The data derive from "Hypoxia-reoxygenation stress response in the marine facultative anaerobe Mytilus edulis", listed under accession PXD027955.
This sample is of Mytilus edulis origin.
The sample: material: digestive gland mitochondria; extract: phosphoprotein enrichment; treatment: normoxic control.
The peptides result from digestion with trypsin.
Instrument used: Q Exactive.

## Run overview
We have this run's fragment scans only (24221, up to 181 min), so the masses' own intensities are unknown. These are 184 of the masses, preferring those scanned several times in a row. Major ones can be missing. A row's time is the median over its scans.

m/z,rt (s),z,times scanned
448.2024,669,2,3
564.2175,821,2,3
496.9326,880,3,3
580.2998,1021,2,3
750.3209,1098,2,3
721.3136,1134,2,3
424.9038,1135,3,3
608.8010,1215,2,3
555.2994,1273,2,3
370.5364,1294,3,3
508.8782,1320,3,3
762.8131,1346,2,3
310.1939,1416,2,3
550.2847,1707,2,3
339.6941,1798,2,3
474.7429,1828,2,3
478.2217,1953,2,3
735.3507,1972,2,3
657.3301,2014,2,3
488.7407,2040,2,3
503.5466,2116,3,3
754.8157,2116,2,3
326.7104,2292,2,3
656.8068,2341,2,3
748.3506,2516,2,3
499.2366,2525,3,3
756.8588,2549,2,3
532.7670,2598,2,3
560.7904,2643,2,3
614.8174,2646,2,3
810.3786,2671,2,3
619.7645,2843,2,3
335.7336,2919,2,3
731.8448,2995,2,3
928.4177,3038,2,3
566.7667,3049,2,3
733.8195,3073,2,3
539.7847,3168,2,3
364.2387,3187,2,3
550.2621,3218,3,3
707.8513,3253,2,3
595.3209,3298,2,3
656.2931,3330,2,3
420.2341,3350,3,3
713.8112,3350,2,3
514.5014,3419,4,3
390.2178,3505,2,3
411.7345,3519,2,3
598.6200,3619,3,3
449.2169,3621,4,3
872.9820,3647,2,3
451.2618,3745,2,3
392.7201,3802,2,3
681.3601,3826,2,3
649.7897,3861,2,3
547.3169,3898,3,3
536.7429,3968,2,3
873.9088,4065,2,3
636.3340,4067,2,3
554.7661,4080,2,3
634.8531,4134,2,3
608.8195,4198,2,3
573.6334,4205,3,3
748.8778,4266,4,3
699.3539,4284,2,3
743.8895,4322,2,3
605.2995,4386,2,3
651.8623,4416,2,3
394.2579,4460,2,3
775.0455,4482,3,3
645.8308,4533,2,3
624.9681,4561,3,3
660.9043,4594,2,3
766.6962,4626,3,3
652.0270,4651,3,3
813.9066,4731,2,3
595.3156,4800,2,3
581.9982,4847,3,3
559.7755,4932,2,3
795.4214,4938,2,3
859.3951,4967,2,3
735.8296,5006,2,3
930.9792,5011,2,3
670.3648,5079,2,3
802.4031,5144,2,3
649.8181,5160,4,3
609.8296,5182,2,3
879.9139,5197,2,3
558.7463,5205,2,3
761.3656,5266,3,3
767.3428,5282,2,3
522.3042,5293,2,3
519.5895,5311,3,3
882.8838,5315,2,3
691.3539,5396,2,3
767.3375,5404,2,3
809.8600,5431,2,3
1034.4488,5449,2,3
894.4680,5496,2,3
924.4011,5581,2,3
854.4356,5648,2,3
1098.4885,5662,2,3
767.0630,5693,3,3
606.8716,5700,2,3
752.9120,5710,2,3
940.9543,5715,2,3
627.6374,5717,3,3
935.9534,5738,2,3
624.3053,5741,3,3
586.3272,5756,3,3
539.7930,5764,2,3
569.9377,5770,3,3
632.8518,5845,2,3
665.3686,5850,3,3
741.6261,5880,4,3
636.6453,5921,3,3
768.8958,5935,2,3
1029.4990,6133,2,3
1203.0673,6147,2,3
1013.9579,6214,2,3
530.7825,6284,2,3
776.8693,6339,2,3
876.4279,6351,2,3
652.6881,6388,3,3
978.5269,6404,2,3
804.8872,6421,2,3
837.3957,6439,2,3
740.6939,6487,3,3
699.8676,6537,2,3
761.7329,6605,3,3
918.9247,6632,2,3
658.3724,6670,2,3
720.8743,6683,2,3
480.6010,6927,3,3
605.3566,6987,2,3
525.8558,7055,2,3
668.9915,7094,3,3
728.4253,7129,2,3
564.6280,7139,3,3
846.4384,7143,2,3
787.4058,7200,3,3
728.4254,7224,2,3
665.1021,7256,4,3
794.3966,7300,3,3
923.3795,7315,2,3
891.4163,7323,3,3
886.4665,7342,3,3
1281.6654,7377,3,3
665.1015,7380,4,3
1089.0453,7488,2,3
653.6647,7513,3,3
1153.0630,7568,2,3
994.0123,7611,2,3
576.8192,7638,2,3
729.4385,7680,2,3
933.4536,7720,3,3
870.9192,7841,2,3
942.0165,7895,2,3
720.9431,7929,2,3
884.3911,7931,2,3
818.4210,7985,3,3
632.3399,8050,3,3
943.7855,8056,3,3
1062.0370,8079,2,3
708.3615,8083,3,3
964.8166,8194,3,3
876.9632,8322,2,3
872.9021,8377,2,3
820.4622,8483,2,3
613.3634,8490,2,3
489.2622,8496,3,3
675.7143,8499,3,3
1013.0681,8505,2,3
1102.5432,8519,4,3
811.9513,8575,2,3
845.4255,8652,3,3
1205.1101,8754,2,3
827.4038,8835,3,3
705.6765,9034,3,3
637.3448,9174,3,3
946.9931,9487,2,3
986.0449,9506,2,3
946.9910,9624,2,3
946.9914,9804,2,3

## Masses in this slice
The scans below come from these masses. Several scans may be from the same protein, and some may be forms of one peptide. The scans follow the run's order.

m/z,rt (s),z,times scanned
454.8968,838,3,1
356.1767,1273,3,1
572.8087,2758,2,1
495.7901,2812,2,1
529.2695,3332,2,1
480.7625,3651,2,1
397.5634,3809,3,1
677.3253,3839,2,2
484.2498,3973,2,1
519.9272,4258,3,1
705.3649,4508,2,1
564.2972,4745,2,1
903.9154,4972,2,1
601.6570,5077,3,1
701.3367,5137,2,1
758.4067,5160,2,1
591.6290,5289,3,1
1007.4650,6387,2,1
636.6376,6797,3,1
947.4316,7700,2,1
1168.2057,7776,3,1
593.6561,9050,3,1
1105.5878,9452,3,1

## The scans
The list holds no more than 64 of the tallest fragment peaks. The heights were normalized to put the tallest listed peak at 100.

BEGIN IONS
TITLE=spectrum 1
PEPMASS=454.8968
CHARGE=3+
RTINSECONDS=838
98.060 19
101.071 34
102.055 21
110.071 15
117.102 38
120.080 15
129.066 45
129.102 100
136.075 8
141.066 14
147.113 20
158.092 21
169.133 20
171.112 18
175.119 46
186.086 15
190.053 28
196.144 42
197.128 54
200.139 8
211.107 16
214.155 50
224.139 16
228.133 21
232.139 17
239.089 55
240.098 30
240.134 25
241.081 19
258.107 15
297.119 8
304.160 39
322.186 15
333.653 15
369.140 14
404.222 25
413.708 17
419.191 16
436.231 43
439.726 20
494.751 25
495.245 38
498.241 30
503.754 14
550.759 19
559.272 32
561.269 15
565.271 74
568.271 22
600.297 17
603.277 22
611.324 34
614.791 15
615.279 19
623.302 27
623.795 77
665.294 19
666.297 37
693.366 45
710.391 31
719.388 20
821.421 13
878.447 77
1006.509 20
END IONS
First choice: VQEQGQKENFR (very high, 99%)
Identified fragments: Q immonium (101.071); E immonium (102.055); F immonium (120.080); y1-NH3 (158.092); y1 (175.119); a2 (200.139); b2-NH3 (211.107); b2 (228.133); y2 (322.186); y3 (436.231); y7++ (439.726); y8-H2O++ (494.751); y8-NH3++ (495.245); y8++ (503.754); y9-H2O++ (559.272); y4 (565.271); y9++ (568.271); y10-H2O++ (623.302); y10-NH3++ (623.795); y5 (693.366); y6 (821.421); y7 (878.447); y8 (1006.509)

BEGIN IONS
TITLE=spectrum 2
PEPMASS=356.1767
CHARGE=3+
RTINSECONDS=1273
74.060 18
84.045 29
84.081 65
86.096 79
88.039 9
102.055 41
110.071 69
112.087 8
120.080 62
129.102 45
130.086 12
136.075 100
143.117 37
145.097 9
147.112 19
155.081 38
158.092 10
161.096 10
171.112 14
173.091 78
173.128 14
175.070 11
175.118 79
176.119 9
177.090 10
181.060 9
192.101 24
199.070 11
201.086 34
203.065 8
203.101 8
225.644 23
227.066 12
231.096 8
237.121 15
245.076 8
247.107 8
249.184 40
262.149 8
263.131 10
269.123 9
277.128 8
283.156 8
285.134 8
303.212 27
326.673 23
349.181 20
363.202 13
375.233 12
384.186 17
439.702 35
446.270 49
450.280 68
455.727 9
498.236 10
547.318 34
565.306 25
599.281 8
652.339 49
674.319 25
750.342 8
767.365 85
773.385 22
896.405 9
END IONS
First choice: VAEDSDFKR (very high, 99%)
Identified fragments: E-H2O immonium (84.045); K-NH3 immonium (84.081); D immonium (88.039); E immonium (102.055); R-NH3 immonium (112.087); F immonium (120.080); a2 (143.117); y1-NH3 (158.092); b2 (171.112); y1 (175.118); y3++ (225.644); y4++ (283.156); y2 (303.212); y5++ (326.673); y6++ (384.186); y7-H2O++ (439.702); y3 (450.280); y4 (565.306); y5 (652.339); y6-NH3 (750.342); y6 (767.365); y7 (896.405)

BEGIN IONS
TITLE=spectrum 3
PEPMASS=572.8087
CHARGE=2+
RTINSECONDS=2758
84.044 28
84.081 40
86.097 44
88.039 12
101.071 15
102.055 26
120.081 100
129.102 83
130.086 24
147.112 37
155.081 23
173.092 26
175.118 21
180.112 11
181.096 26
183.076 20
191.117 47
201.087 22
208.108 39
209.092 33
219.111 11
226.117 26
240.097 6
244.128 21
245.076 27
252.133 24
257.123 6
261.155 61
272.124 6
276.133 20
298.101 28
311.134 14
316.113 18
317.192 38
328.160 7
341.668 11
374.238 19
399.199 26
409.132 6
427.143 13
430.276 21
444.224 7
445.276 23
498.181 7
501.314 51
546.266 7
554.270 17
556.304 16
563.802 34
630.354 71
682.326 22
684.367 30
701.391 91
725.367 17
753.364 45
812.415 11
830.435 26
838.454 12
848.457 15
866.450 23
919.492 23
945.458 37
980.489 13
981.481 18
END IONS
First choice: QPAFQQALNK (very high, 99%)
Identified fragments: Q-NH3 immonium (84.044); K-NH3 immonium (84.081); L/I immonium (86.097); a1 (101.071); F immonium (120.081); y1-H2O (129.102); y1-NH3 (130.086); y1 (147.112); internal AF-CO (191.117); b2-H2O (208.108); b2-NH3 (209.092); internal AF (219.111); b2 (226.117); y2-NH3 (244.128); internal QQ (257.123); y2 (261.155); internal FQ (276.133); internal QQA (328.160); y3 (374.238); b4 (444.224); y4 (445.276); b5-H2O (554.270); y5-NH3 (556.304); parent-H2O++ (563.802); b6-H2O (682.326); y6-NH3 (684.367); y6 (701.391); b7-H2O (753.364); y7 (848.457); b8-H2O (866.450); y8 (919.492); b9-H2O (980.489); b9-NH3 (981.481)
Likely co-fragmented peptide: EADEAEAIAAR [z=2] - y1 (175.118); b2 (201.087); b3 (316.113); y3 (317.192); y4 (430.276); y5 (501.314); y6 (630.354); y8 (830.435); y9 (945.458)

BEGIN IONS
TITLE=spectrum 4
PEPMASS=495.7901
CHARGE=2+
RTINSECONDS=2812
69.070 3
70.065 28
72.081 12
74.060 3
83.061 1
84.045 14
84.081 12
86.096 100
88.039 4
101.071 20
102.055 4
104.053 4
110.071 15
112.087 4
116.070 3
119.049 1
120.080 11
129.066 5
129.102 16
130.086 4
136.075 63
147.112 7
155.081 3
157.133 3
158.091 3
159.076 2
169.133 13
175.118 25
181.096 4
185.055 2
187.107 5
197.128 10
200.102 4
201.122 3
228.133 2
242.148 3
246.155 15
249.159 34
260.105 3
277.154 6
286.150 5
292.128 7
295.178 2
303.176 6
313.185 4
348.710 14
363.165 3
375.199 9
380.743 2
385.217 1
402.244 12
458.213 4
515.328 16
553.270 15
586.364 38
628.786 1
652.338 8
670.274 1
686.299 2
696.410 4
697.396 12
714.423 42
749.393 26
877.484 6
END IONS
First choice: LYQAIVQR (very high, 99%)
Identified fragments: V immonium (72.081); Q-NH3 immonium (84.045); L/I immonium (86.096); Q immonium (101.071); R-NH3 immonium (112.087); Y immonium (136.075); y1-NH3 (158.091); y1 (175.118); internal QA (200.102); internal VQ (228.133); a2 (249.159); b2 (277.154); y2-NH3 (286.150); internal YQ (292.128); y2 (303.176); internal QAI (313.185); internal YQA (363.165); y3-NH3 (385.217); y3 (402.244); y4 (515.328); y5 (586.364); y6-NH3 (697.396); y6 (714.423); y7 (877.484)

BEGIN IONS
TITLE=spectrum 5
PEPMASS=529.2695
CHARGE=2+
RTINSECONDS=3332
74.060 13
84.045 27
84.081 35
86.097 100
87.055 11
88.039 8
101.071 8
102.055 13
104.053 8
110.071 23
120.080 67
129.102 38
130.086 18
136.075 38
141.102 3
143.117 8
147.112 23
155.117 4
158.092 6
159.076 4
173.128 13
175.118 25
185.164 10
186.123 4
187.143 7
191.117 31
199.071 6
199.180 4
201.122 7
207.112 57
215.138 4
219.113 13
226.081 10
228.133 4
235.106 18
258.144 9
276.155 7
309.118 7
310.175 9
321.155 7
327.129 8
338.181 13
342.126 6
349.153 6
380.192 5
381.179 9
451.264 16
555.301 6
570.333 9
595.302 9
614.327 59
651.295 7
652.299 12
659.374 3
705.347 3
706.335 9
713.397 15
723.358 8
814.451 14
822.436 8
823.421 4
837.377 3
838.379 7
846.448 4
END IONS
First choice: ENTVYIYR (very high, 98%)
Identified fragments: T immonium (74.060); E-H2O immonium (84.045); L/I immonium (86.097); N immonium (87.055); a1 (102.055); Y immonium (136.075); y1-NH3 (158.092); y1 (175.118); b2-H2O (226.081); y2-NH3 (321.155); b3-H2O (327.129); y2 (338.181); y3 (451.264); y4 (614.327); y5 (713.397); y6 (814.451)

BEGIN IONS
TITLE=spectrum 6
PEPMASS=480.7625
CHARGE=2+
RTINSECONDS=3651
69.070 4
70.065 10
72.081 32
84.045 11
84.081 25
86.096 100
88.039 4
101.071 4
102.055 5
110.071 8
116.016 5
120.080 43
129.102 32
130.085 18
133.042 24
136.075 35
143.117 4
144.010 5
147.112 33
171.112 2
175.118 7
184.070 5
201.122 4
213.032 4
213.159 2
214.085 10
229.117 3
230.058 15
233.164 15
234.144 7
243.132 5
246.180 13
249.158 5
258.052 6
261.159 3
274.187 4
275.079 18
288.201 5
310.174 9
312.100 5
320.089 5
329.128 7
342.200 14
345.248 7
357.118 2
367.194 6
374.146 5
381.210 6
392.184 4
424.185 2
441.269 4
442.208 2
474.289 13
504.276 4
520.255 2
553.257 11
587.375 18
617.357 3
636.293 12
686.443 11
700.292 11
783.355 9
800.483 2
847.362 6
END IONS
First choice: C[Carbamidomethyl]NVLEVVK (very high, 99%)
Identified fragments: V immonium (72.081); E-H2O immonium (84.045); K-NH3 immonium (84.081); L/I immonium (86.096); E immonium (102.055); y1-H2O (129.102); y1-NH3 (130.085); a1 (133.042); y1 (147.112); internal EV-CO (201.122); internal VL (213.159); internal EV (229.117); internal LE (243.132); y2 (246.180); b2-NH3 (258.052); b2 (275.079); internal VLE (342.200); y3 (345.248); b3-NH3 (357.118); b3 (374.146); internal VLEV (441.269); y4 (474.289); y5 (587.375); y6 (686.443); y7 (800.483)

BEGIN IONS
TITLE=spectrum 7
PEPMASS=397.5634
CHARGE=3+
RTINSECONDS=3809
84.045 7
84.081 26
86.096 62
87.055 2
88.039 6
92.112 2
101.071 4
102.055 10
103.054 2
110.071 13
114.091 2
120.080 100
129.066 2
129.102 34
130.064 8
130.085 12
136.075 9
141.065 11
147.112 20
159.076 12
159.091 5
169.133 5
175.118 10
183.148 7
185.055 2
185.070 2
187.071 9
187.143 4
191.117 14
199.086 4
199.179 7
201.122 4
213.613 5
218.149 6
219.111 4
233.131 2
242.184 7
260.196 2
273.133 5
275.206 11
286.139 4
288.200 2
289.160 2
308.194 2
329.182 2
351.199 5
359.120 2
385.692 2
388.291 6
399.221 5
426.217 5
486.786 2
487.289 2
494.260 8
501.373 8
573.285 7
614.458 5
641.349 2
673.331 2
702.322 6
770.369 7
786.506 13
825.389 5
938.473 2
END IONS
First choice: FAGEGDILLKK (very high, 99%)
Identified fragments: E-H2O immonium (84.045); K-NH3 immonium (84.081); L/I immonium (86.096); D immonium (88.039); internal AG-CO (101.071); E immonium (102.055); F immonium (120.080); internal AG (129.066); y1-H2O (129.102); y1-NH3 (130.085); y1 (147.112); internal GE-CO (159.076); internal GE (187.071); a2 (191.117); b2 (219.111); internal LK (242.184); y2 (275.206); internal GDI (286.139); internal GEGD (359.120); y3 (388.291); internal GDIL (399.221); y9++ (486.786); y9++ 13C (487.289); y4 (501.373); y5 (614.458); y7 (786.506)

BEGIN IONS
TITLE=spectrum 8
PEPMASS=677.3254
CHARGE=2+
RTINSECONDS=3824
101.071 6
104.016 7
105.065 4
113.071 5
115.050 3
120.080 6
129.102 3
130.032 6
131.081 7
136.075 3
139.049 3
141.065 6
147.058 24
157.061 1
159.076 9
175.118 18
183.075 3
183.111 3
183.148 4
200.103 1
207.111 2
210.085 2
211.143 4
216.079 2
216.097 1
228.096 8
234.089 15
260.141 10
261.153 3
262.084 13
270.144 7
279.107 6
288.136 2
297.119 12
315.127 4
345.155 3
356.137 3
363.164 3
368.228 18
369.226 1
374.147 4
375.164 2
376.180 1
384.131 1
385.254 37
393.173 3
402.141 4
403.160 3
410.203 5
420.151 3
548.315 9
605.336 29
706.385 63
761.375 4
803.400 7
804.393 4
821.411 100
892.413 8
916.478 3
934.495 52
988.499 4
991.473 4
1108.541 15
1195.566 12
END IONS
First choice: FSQVMSNALDNK (high, 90%)
Identified fragments: Q immonium (101.071); F immonium (120.080); y1-H2O (129.102); a2 (207.111); y2 (261.153); b3-H2O (345.155); b3 (363.164); y3 (376.180); y7 (761.375); y8 (892.413); y9 (991.473)

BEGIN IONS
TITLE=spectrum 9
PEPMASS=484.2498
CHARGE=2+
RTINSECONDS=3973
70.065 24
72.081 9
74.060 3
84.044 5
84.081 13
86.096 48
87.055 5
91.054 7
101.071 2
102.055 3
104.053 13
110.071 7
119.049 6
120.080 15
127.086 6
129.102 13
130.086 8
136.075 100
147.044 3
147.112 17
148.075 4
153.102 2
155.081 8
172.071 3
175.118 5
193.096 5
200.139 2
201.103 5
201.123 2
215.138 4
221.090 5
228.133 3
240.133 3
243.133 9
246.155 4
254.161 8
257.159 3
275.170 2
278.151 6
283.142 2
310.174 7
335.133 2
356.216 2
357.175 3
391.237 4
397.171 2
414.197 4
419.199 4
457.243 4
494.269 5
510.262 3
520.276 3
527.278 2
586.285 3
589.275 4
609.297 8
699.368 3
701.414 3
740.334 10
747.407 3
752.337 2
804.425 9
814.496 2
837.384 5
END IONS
First choice: YGNLELMK (very high, 99%)
Identified fragments: E-H2O immonium (84.044); K-NH3 immonium (84.081); L/I immonium (86.096); N immonium (87.055); E immonium (102.055); M immonium (104.053); y1-H2O (129.102); y1-NH3 (130.086); Y immonium (136.075); y1 (147.112); internal GN (172.071); a2 (193.096); internal NL-CO (200.139); internal LE-CO (215.138); b2 (221.090); internal NL (228.133); internal LE (243.133); y2 (278.151); b3 (335.133); internal LEL (356.216); internal NLE (357.175); y3 (391.237); internal GNLE (414.197); y4 (520.276); y6 (747.407); y7 (804.425)
Likely co-fragmented peptide: RPM[Oxidation]TSYLEFYK [z=3] - b2 (254.161); y2 (310.174); y3 (457.243); y4 (586.285); b5 (589.275); y5 (699.368); b6 (752.337)

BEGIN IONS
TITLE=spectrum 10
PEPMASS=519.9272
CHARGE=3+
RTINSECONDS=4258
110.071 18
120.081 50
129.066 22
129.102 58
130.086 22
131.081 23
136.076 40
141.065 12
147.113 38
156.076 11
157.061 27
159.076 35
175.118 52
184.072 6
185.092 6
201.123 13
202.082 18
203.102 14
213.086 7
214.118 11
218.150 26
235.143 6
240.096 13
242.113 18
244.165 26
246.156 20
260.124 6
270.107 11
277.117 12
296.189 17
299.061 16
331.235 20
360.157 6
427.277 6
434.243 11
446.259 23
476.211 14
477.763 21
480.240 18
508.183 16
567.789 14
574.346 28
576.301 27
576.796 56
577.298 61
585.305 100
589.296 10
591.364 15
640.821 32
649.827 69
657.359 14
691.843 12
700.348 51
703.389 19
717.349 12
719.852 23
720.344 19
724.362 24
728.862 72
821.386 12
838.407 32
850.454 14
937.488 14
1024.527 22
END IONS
First choice: TGTEQSSFEFLRR (very high, 99%)
Identified fragments: F immonium (120.081); a2 (131.081); b2-H2O (141.065); b2 (159.076); y1 (175.118); b3-H2O (242.113); b3 (260.124); internal FE (277.117); y4++ (296.189); y3-NH3 (427.277); y6++ (434.243); y7++ (477.763); y4-NH3 (574.346); y9-H2O++ (576.301); y9-NH3++ (576.796); y9-NH3++ 13C (577.298); y9++ (585.305); y4 (591.364); y10-H2O++ (640.821); y10++ (649.827); y11-NH3++ (691.843); y11++ (700.348); y5-NH3 (703.389); y12-H2O++ (719.852); y12-NH3++ (720.344); y12++ (728.862); y6-NH3 (850.454); y7-NH3 (937.488); y8-NH3 (1024.527)

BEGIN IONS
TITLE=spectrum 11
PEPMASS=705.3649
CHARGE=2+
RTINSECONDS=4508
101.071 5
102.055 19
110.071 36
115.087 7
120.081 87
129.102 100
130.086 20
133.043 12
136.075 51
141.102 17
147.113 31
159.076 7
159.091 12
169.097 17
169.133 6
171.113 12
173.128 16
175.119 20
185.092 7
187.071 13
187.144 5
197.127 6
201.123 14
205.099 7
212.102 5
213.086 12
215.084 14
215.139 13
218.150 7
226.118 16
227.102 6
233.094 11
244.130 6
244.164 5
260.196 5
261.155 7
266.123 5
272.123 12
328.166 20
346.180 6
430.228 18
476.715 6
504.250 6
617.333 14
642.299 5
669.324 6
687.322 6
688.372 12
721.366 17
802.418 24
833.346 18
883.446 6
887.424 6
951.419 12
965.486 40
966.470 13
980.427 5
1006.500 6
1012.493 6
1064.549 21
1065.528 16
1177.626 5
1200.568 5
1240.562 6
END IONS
First choice: MTIVYNALSNQR (very high, 99%)
Identified fragments: Q immonium (101.071); Y immonium (136.075); y1 (175.119); a2 (205.099); b2-H2O (215.084); b2 (233.094); b3-H2O (328.166); b3 (346.180); y4 (504.250); y5 (617.333); y6 (688.372); y7 (802.418); y8 (965.486); y9 (1064.549); y10 (1177.626)

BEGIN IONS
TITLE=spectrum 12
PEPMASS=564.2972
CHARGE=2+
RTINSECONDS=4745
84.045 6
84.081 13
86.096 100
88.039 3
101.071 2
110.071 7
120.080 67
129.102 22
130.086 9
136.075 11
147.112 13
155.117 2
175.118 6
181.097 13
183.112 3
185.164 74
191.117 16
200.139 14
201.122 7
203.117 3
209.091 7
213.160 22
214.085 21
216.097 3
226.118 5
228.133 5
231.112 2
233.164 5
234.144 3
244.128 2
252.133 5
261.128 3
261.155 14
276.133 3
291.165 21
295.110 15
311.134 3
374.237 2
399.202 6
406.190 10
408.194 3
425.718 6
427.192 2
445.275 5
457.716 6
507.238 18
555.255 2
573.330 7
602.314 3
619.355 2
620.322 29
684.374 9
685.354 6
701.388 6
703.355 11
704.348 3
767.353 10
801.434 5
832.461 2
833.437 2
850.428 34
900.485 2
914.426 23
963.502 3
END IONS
Compared with scan 3, this peptide measures about 17.02 Da lighter. The peaks in common include scan 3's y1, y2, y3, y4 and y6. Moved by the same mass: that scan's b2 to 209.091, b4 to 427.192.
First choice: [Gln->pyro-Glu]-QPAFQQALNK (high, 95%)
Identified fragments: a1 (84.045); K-NH3 immonium (84.081); L/I immonium (86.096); Q immonium (101.071); F immonium (120.080); y1-H2O (129.102); y1-NH3 (130.086); y1 (147.112); a2 (181.097); b2 (209.091); y2-NH3 (244.128); a3 (252.133); y2 (261.155); y3 (374.237); a4 (399.202); b4 (427.192); y4 (445.275); b5 (555.255); y5 (573.330); y6-NH3 (684.374); y6 (701.388)
Likely co-fragmented peptide: VIFM[Oxidation]LTDGSK [z=2] - b2 (213.160); y2 (234.144); y3 (291.165); y4 (406.190); y5 (507.238); y6 (620.322); y7 (767.353); y8 (914.426)

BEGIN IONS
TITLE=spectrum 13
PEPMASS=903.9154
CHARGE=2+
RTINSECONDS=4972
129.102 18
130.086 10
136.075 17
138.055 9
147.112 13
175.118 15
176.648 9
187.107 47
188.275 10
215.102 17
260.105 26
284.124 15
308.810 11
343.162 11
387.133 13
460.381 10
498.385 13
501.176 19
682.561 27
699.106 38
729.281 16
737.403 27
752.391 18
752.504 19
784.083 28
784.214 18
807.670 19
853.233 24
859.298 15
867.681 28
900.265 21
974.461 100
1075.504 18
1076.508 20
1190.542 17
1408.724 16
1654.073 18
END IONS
First choice: DVSSNLDTPC[Carbamidomethyl]ENLDVK picked at isotope +1 (high, 90%)
Identified fragments: y1-H2O (129.102); y1-NH3 (130.086); y1 (147.112); a2 (187.107); b2 (215.102); b3-H2O (284.124); internal NLD (343.162); internal PC[Carbamidomethyl]E (387.133); internal PC[Carbamidomethyl]EN (501.176); internal PC[Carbamidomethyl]ENLD (729.281); y8 (974.461); y9 (1075.504); y9 13C (1076.508)

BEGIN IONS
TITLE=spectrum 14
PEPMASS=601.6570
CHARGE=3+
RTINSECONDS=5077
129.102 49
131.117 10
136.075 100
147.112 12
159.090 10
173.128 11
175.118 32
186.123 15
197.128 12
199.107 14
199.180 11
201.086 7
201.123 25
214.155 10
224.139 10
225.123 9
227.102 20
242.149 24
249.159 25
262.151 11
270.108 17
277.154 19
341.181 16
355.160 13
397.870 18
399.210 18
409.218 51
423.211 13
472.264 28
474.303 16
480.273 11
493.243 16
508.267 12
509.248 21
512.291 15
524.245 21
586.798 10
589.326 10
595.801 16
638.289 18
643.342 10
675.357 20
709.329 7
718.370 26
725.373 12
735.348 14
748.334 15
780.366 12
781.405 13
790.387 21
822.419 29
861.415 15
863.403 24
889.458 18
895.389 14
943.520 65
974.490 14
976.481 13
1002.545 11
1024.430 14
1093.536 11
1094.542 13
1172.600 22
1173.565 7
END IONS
First choice: IQLYINDPKEDIVSR (very high, 99%)
Identified fragments: Y immonium (136.075); y1 (175.118); a2 (214.155); b2-H2O (224.139); b2-NH3 (225.123); b2 (242.149); y2 (262.151); internal DPK (341.181); y8++ (472.264); y4 (474.303); y10++ (586.798); y5 (589.326); y11++ (643.342); y6 (718.370); y13++ (781.405); y8 (943.520); y10 (1172.600)

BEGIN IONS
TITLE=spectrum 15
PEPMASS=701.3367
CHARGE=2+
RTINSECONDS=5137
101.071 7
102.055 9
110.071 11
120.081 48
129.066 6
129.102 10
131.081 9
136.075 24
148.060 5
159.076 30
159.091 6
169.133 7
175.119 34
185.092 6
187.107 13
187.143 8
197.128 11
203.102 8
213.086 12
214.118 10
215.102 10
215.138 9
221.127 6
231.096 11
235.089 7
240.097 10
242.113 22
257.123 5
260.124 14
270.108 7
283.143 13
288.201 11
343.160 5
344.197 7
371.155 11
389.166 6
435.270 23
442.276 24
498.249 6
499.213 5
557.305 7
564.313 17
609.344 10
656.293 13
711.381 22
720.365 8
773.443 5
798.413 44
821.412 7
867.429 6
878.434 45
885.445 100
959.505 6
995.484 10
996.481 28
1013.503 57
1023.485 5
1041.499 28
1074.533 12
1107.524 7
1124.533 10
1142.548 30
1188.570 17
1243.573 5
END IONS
Compared with scan 10, the neutral mass is about 156.10 Da lighter. Shared peaks include that scan's b2, b3 and y1. Shifted by that mass: that scan's y4 to 435.270 (y3 here).
First choice: TGTEQSSFEFLR (very high, 99%)
Identified fragments: Q immonium (101.071); E immonium (102.055); F immonium (120.081); a2 (131.081); b2 (159.076); y1 (175.119); internal TE-CO (203.102); internal TE-H2O (213.086); internal TE (231.096); b3-H2O (242.113); b3 (260.124); y2 (288.201); b4-H2O (371.155); b4 (389.166); y3 (435.270); y8-H2O++ (498.249); b5-H2O (499.213); y4 (564.313); y5 (711.381); y6 (798.413); y7-H2O (867.429); y7 (885.445); y8-H2O (995.484); y8-NH3 (996.481); y8 (1013.503); y9-H2O (1124.533); y9 (1142.548)

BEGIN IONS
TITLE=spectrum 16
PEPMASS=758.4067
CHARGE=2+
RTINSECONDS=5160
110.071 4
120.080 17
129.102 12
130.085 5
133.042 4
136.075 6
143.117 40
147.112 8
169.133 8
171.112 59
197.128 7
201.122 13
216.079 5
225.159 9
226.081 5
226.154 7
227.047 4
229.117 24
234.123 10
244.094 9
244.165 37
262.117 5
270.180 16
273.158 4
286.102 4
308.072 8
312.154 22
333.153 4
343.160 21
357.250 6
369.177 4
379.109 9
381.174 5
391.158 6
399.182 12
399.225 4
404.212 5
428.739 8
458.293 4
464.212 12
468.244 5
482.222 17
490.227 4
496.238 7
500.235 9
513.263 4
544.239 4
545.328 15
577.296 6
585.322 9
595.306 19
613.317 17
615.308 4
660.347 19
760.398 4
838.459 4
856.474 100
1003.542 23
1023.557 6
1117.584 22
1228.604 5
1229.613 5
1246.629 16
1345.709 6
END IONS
First choice: AVVENFPVDSTLPK (very high, 99%)
Identified fragments: F immonium (120.080); y1-H2O (129.102); y1-NH3 (130.085); a2 (143.117); y1 (147.112); internal PV-CO (169.133); b2 (171.112); internal PV (197.128); internal VE-CO (201.122); internal EN-H2O (226.081); y2-H2O (226.154); internal VE (229.117); internal NF-CO (234.123); internal EN (244.094); y2 (244.165); internal NF (262.117); b3 (270.180); internal PVD (312.154); internal VEN (343.160); y3 (357.250); internal ENF (391.158); b4 (399.225); y8++ (428.739); y4 (458.293); internal VENF (490.227); b5-NH3 (496.238); internal PVDST (500.235); b5 (513.263); y5 (545.328); internal PVDSTL (613.317); y11-NH3++ (615.308); y8 (856.474); y9 (1003.542); y10 (1117.584); y11-H2O (1228.604); y11-NH3 (1229.613); y11 (1246.629); y12 (1345.709)

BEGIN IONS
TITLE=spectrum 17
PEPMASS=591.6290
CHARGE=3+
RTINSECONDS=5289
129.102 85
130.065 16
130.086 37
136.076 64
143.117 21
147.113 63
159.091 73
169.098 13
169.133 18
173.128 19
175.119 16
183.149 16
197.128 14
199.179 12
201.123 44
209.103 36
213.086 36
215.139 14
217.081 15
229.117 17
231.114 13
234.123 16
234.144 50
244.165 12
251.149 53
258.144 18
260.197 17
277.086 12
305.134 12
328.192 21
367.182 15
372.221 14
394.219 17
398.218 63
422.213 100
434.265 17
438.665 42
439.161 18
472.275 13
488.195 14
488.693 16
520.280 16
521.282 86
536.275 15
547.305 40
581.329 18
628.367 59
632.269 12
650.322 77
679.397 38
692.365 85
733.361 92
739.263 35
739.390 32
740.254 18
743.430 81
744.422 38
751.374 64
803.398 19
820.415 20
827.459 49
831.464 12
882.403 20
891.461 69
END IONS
First choice: HANVVETMAQGVM[Oxidation]ELK (very high, 99%)
Identified fragments: y1-H2O (129.102); y1-NH3 (130.086); y1 (147.113); b2 (209.103); y2 (260.197); b3-H2O (305.134); b7-H2O++ (367.182); a4 (394.219); b4 (422.213); y4-CH4SO (472.275); b5 (521.282); y4 (536.275); y6-CH4SO (628.367); b6 (650.322); y6 (692.365); b7-H2O (733.361); b7 (751.374); y7-NH3 (803.398); y7 (820.415); y8-CH4SO (827.459); b8 (882.403); y8 (891.461)

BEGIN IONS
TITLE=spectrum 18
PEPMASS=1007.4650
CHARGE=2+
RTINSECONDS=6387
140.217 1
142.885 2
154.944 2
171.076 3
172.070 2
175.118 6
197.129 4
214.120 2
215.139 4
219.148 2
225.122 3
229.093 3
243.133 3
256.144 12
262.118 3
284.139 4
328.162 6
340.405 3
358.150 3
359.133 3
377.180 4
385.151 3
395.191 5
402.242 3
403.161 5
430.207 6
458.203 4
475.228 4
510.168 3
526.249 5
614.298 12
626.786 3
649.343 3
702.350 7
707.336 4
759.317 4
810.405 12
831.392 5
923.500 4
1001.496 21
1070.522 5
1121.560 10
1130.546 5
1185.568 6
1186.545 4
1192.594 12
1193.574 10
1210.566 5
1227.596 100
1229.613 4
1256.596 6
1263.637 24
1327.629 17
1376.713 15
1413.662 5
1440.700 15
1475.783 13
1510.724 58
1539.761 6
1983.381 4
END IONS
First choice: ELC[Carbamidomethyl]TPWPEGLEGNEINR (very high, 99%)
Identified fragments: internal GN (172.070); y1 (175.118); a2 (215.139); b2-H2O (225.122); b2 (243.133); internal PW-CO (256.144); internal PW (284.139); b3-H2O (385.151); y3 (402.242); b3 (403.161); internal PEGLE (526.249); y11++ (614.298); y6 (702.350); y12++ (707.336); y7 (831.392); y9 (1001.496); y10 (1130.546); y11-NH3 (1210.566); y11 (1227.596); y12 (1413.662); y13 (1510.724)

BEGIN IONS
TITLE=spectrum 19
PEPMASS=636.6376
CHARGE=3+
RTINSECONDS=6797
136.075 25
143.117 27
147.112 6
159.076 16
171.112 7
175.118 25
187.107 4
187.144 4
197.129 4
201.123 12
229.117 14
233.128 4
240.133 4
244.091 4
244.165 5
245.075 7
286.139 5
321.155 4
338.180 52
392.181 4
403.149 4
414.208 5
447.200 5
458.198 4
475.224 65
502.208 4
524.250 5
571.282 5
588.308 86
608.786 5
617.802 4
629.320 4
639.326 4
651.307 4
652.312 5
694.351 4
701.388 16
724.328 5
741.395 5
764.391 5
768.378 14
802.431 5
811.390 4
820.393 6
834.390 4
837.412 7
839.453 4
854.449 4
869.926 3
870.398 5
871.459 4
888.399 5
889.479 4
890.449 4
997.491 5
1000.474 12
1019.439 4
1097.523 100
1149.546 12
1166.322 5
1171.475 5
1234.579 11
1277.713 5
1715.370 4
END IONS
First choice: SAEDVEKEMSTIIGQDR (very high, 99%)
Identified fragments: b2 (159.076); y1 (175.118); y5-NH3++ (286.139); b4 (403.149); y4-NH3 (458.198); y4 (475.224); b5 (502.208); y5-NH3 (571.282); y5 (588.308); y11++ (639.326); y6 (701.388); y7 (802.431); b8-H2O (870.398); y8-H2O (871.459); b8 (888.399); y8 (889.479); b9 (1019.439); y10 (1149.546)

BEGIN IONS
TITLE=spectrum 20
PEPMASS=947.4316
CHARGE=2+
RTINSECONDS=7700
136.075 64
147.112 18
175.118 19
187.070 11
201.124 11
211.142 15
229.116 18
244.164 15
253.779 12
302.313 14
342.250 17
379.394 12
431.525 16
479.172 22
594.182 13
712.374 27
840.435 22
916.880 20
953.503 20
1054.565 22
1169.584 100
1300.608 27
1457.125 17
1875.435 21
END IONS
First choice: YGEENMDTLQYFLNR picked at isotope +1 (very high, 99%)
Identified fragments: Y immonium (136.075); y1 (175.118); internal GE (187.070); b4 (479.172); y5 (712.374); y6 (840.435); y7 (953.503); y8 (1054.565); y9 (1169.584); y10 (1300.608)

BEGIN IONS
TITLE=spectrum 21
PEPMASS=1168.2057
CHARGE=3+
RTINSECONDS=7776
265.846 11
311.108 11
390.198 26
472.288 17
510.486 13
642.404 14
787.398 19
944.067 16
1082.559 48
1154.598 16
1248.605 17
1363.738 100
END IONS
First choice: LFEYM[Oxidation]YSTAPSPSC[Carbamidomethyl]ADSGSAPLAGYGYGLPLSR picked at isotope +1 (low, 55%)
Identified fragments: internal YM[Oxidation] (311.108); b3 (390.198); y4 (472.288); y6 (642.404); y10 (1082.559); y13 (1363.738)

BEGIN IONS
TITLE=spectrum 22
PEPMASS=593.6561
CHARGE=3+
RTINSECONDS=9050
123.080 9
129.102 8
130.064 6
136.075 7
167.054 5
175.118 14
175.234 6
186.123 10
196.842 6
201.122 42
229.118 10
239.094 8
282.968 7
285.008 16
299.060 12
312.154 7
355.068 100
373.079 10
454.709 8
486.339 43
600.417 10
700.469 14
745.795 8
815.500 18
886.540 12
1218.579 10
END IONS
First choice: DLDTLSTFADTLVVIR (high, 90%)
Identified fragments: y1 (175.118); a2 (201.122); b2 (229.118); y4 (486.339); y6 (700.469); y7 (815.500); y8 (886.540)

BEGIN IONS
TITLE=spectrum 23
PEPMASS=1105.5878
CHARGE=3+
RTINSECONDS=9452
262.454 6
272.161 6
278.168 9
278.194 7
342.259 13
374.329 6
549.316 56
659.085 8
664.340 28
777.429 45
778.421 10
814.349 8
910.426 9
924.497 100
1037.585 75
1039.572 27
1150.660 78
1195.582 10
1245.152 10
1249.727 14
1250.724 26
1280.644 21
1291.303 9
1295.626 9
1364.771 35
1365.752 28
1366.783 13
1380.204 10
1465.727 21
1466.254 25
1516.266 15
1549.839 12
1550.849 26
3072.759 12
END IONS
First choice: no reliable match

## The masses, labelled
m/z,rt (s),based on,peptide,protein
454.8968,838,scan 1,VQEQGQKENFR,MRPS35 (A0A8S3UMS9)
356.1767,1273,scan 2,VAEDSDFKR,START domain-containing protein 10 (A0A8S3S0A9)
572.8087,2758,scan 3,QPAFQQALNK,a variant or close relative of Uncharacterized protein (A0A8S3QH11)
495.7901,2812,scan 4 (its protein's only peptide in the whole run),LYQAIVQR,Uncharacterized protein (A0A8S3S6W9) (rests on one peptide)
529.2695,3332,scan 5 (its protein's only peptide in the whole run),ENTVYIYR,"Tyrosine-protein phosphatase non-receptor type 5,Receptor-type tyrosine-protein phosphatase eta (A0A8S3PVS8) (rests on one peptide)"
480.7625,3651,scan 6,C[Carbamidomethyl]NVLEVVK,Protein-serine/threonine kinase (A0A8S3RQB4)
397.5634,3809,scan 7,FAGEGDILLKK,Proline dehydrogenase (A0A8S3TM52)
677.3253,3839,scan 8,FSQVMSNALDNK,Small ribosomal subunit protein uS13 (A0A8S3R3R3)
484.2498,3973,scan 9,YGNLELMK,MRPS35 (A0A8S3UMS9)
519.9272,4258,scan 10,TGTEQSSFEFLRR,Protein-serine/threonine kinase (A0A8S3RQB4)
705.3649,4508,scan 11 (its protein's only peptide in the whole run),MTIVYNALSNQR,Methyltransferase FkbM domain-containing protein (A0A8S3RDQ3) (rests on one peptide)
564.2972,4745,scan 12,[Gln->pyro-Glu]-QPAFQQALNK,a variant or close relative of Uncharacterized protein (A0A8S3QH11)
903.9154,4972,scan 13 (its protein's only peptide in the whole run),DVSSNLDTPC[Carbamidomethyl]ENLDVK picked at isotope +1,Methyltransferase FkbM domain-containing protein (A0A8S3UXK7) (rests on one peptide)
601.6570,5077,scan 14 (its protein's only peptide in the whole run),IQLYINDPKEDIVSR,Methyltransferase FkbM domain-containing protein (A0A8S3UXK7) (rests on one peptide)
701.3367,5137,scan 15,TGTEQSSFEFLR,Protein-serine/threonine kinase (A0A8S3RQB4)
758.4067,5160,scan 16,AVVENFPVDSTLPK,Protein-serine/threonine kinase (A0A8S3RQB4)
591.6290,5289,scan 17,HANVVETMAQGVM[Oxidation]ELK,Protein-serine/threonine kinase (A0A8S3RQB4)
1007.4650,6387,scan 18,ELC[Carbamidomethyl]TPWPEGLEGNEINR,MRPS35 (A0A8S3UMS9)
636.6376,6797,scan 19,SAEDVEKEMSTIIGQDR,Uncharacterized protein (A0A8S3QH11)
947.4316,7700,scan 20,YGEENMDTLQYFLNR picked at isotope +1,Protein-serine/threonine kinase (A0A8S3RQB4)
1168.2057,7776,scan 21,LFEYM[Oxidation]YSTAPSPSC[Carbamidomethyl]ADSGSAPLAGYGYGLPLSR picked at isotope +1 (uncertain),"Protein-serine/threonine kinase (A0A8S3RQB4), if the peptide is right"
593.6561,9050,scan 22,DLDTLSTFADTLVVIR,Protein-serine/threonine kinase (A0A8S3RQB4)
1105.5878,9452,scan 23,not assigned,-

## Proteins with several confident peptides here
- Scans 1, 9 and 18: 3 peptides of MRPS35 (MEDL_56066, A0A8S3UMS9). These scans cover residues 31-41, 116-123 and 144-160 of its 310 residues.
- Scans 3, 12 and 19: 2 peptides of Uncharacterized protein (MEDL_9730, A0A8S3QH11) or of its close relatives.
- Scans 6, 10, 15, 16, 17, 20 and 22: 7 peptides of Protein-serine/threonine kinase (MEDL_25261, A0A8S3RQB4). These scans cover residues 38-50, 100-115, 118-133, 136-150, 187-194 and 251-264 of its 408 residues. Scan 21 may belong here too.
- Scans 13 and 14: 2 peptides of Methyltransferase FkbM domain-containing protein (MEDL_60531, A0A8S3UXK7). These scans cover residues 243-257 and 475-490 of its 507 residues.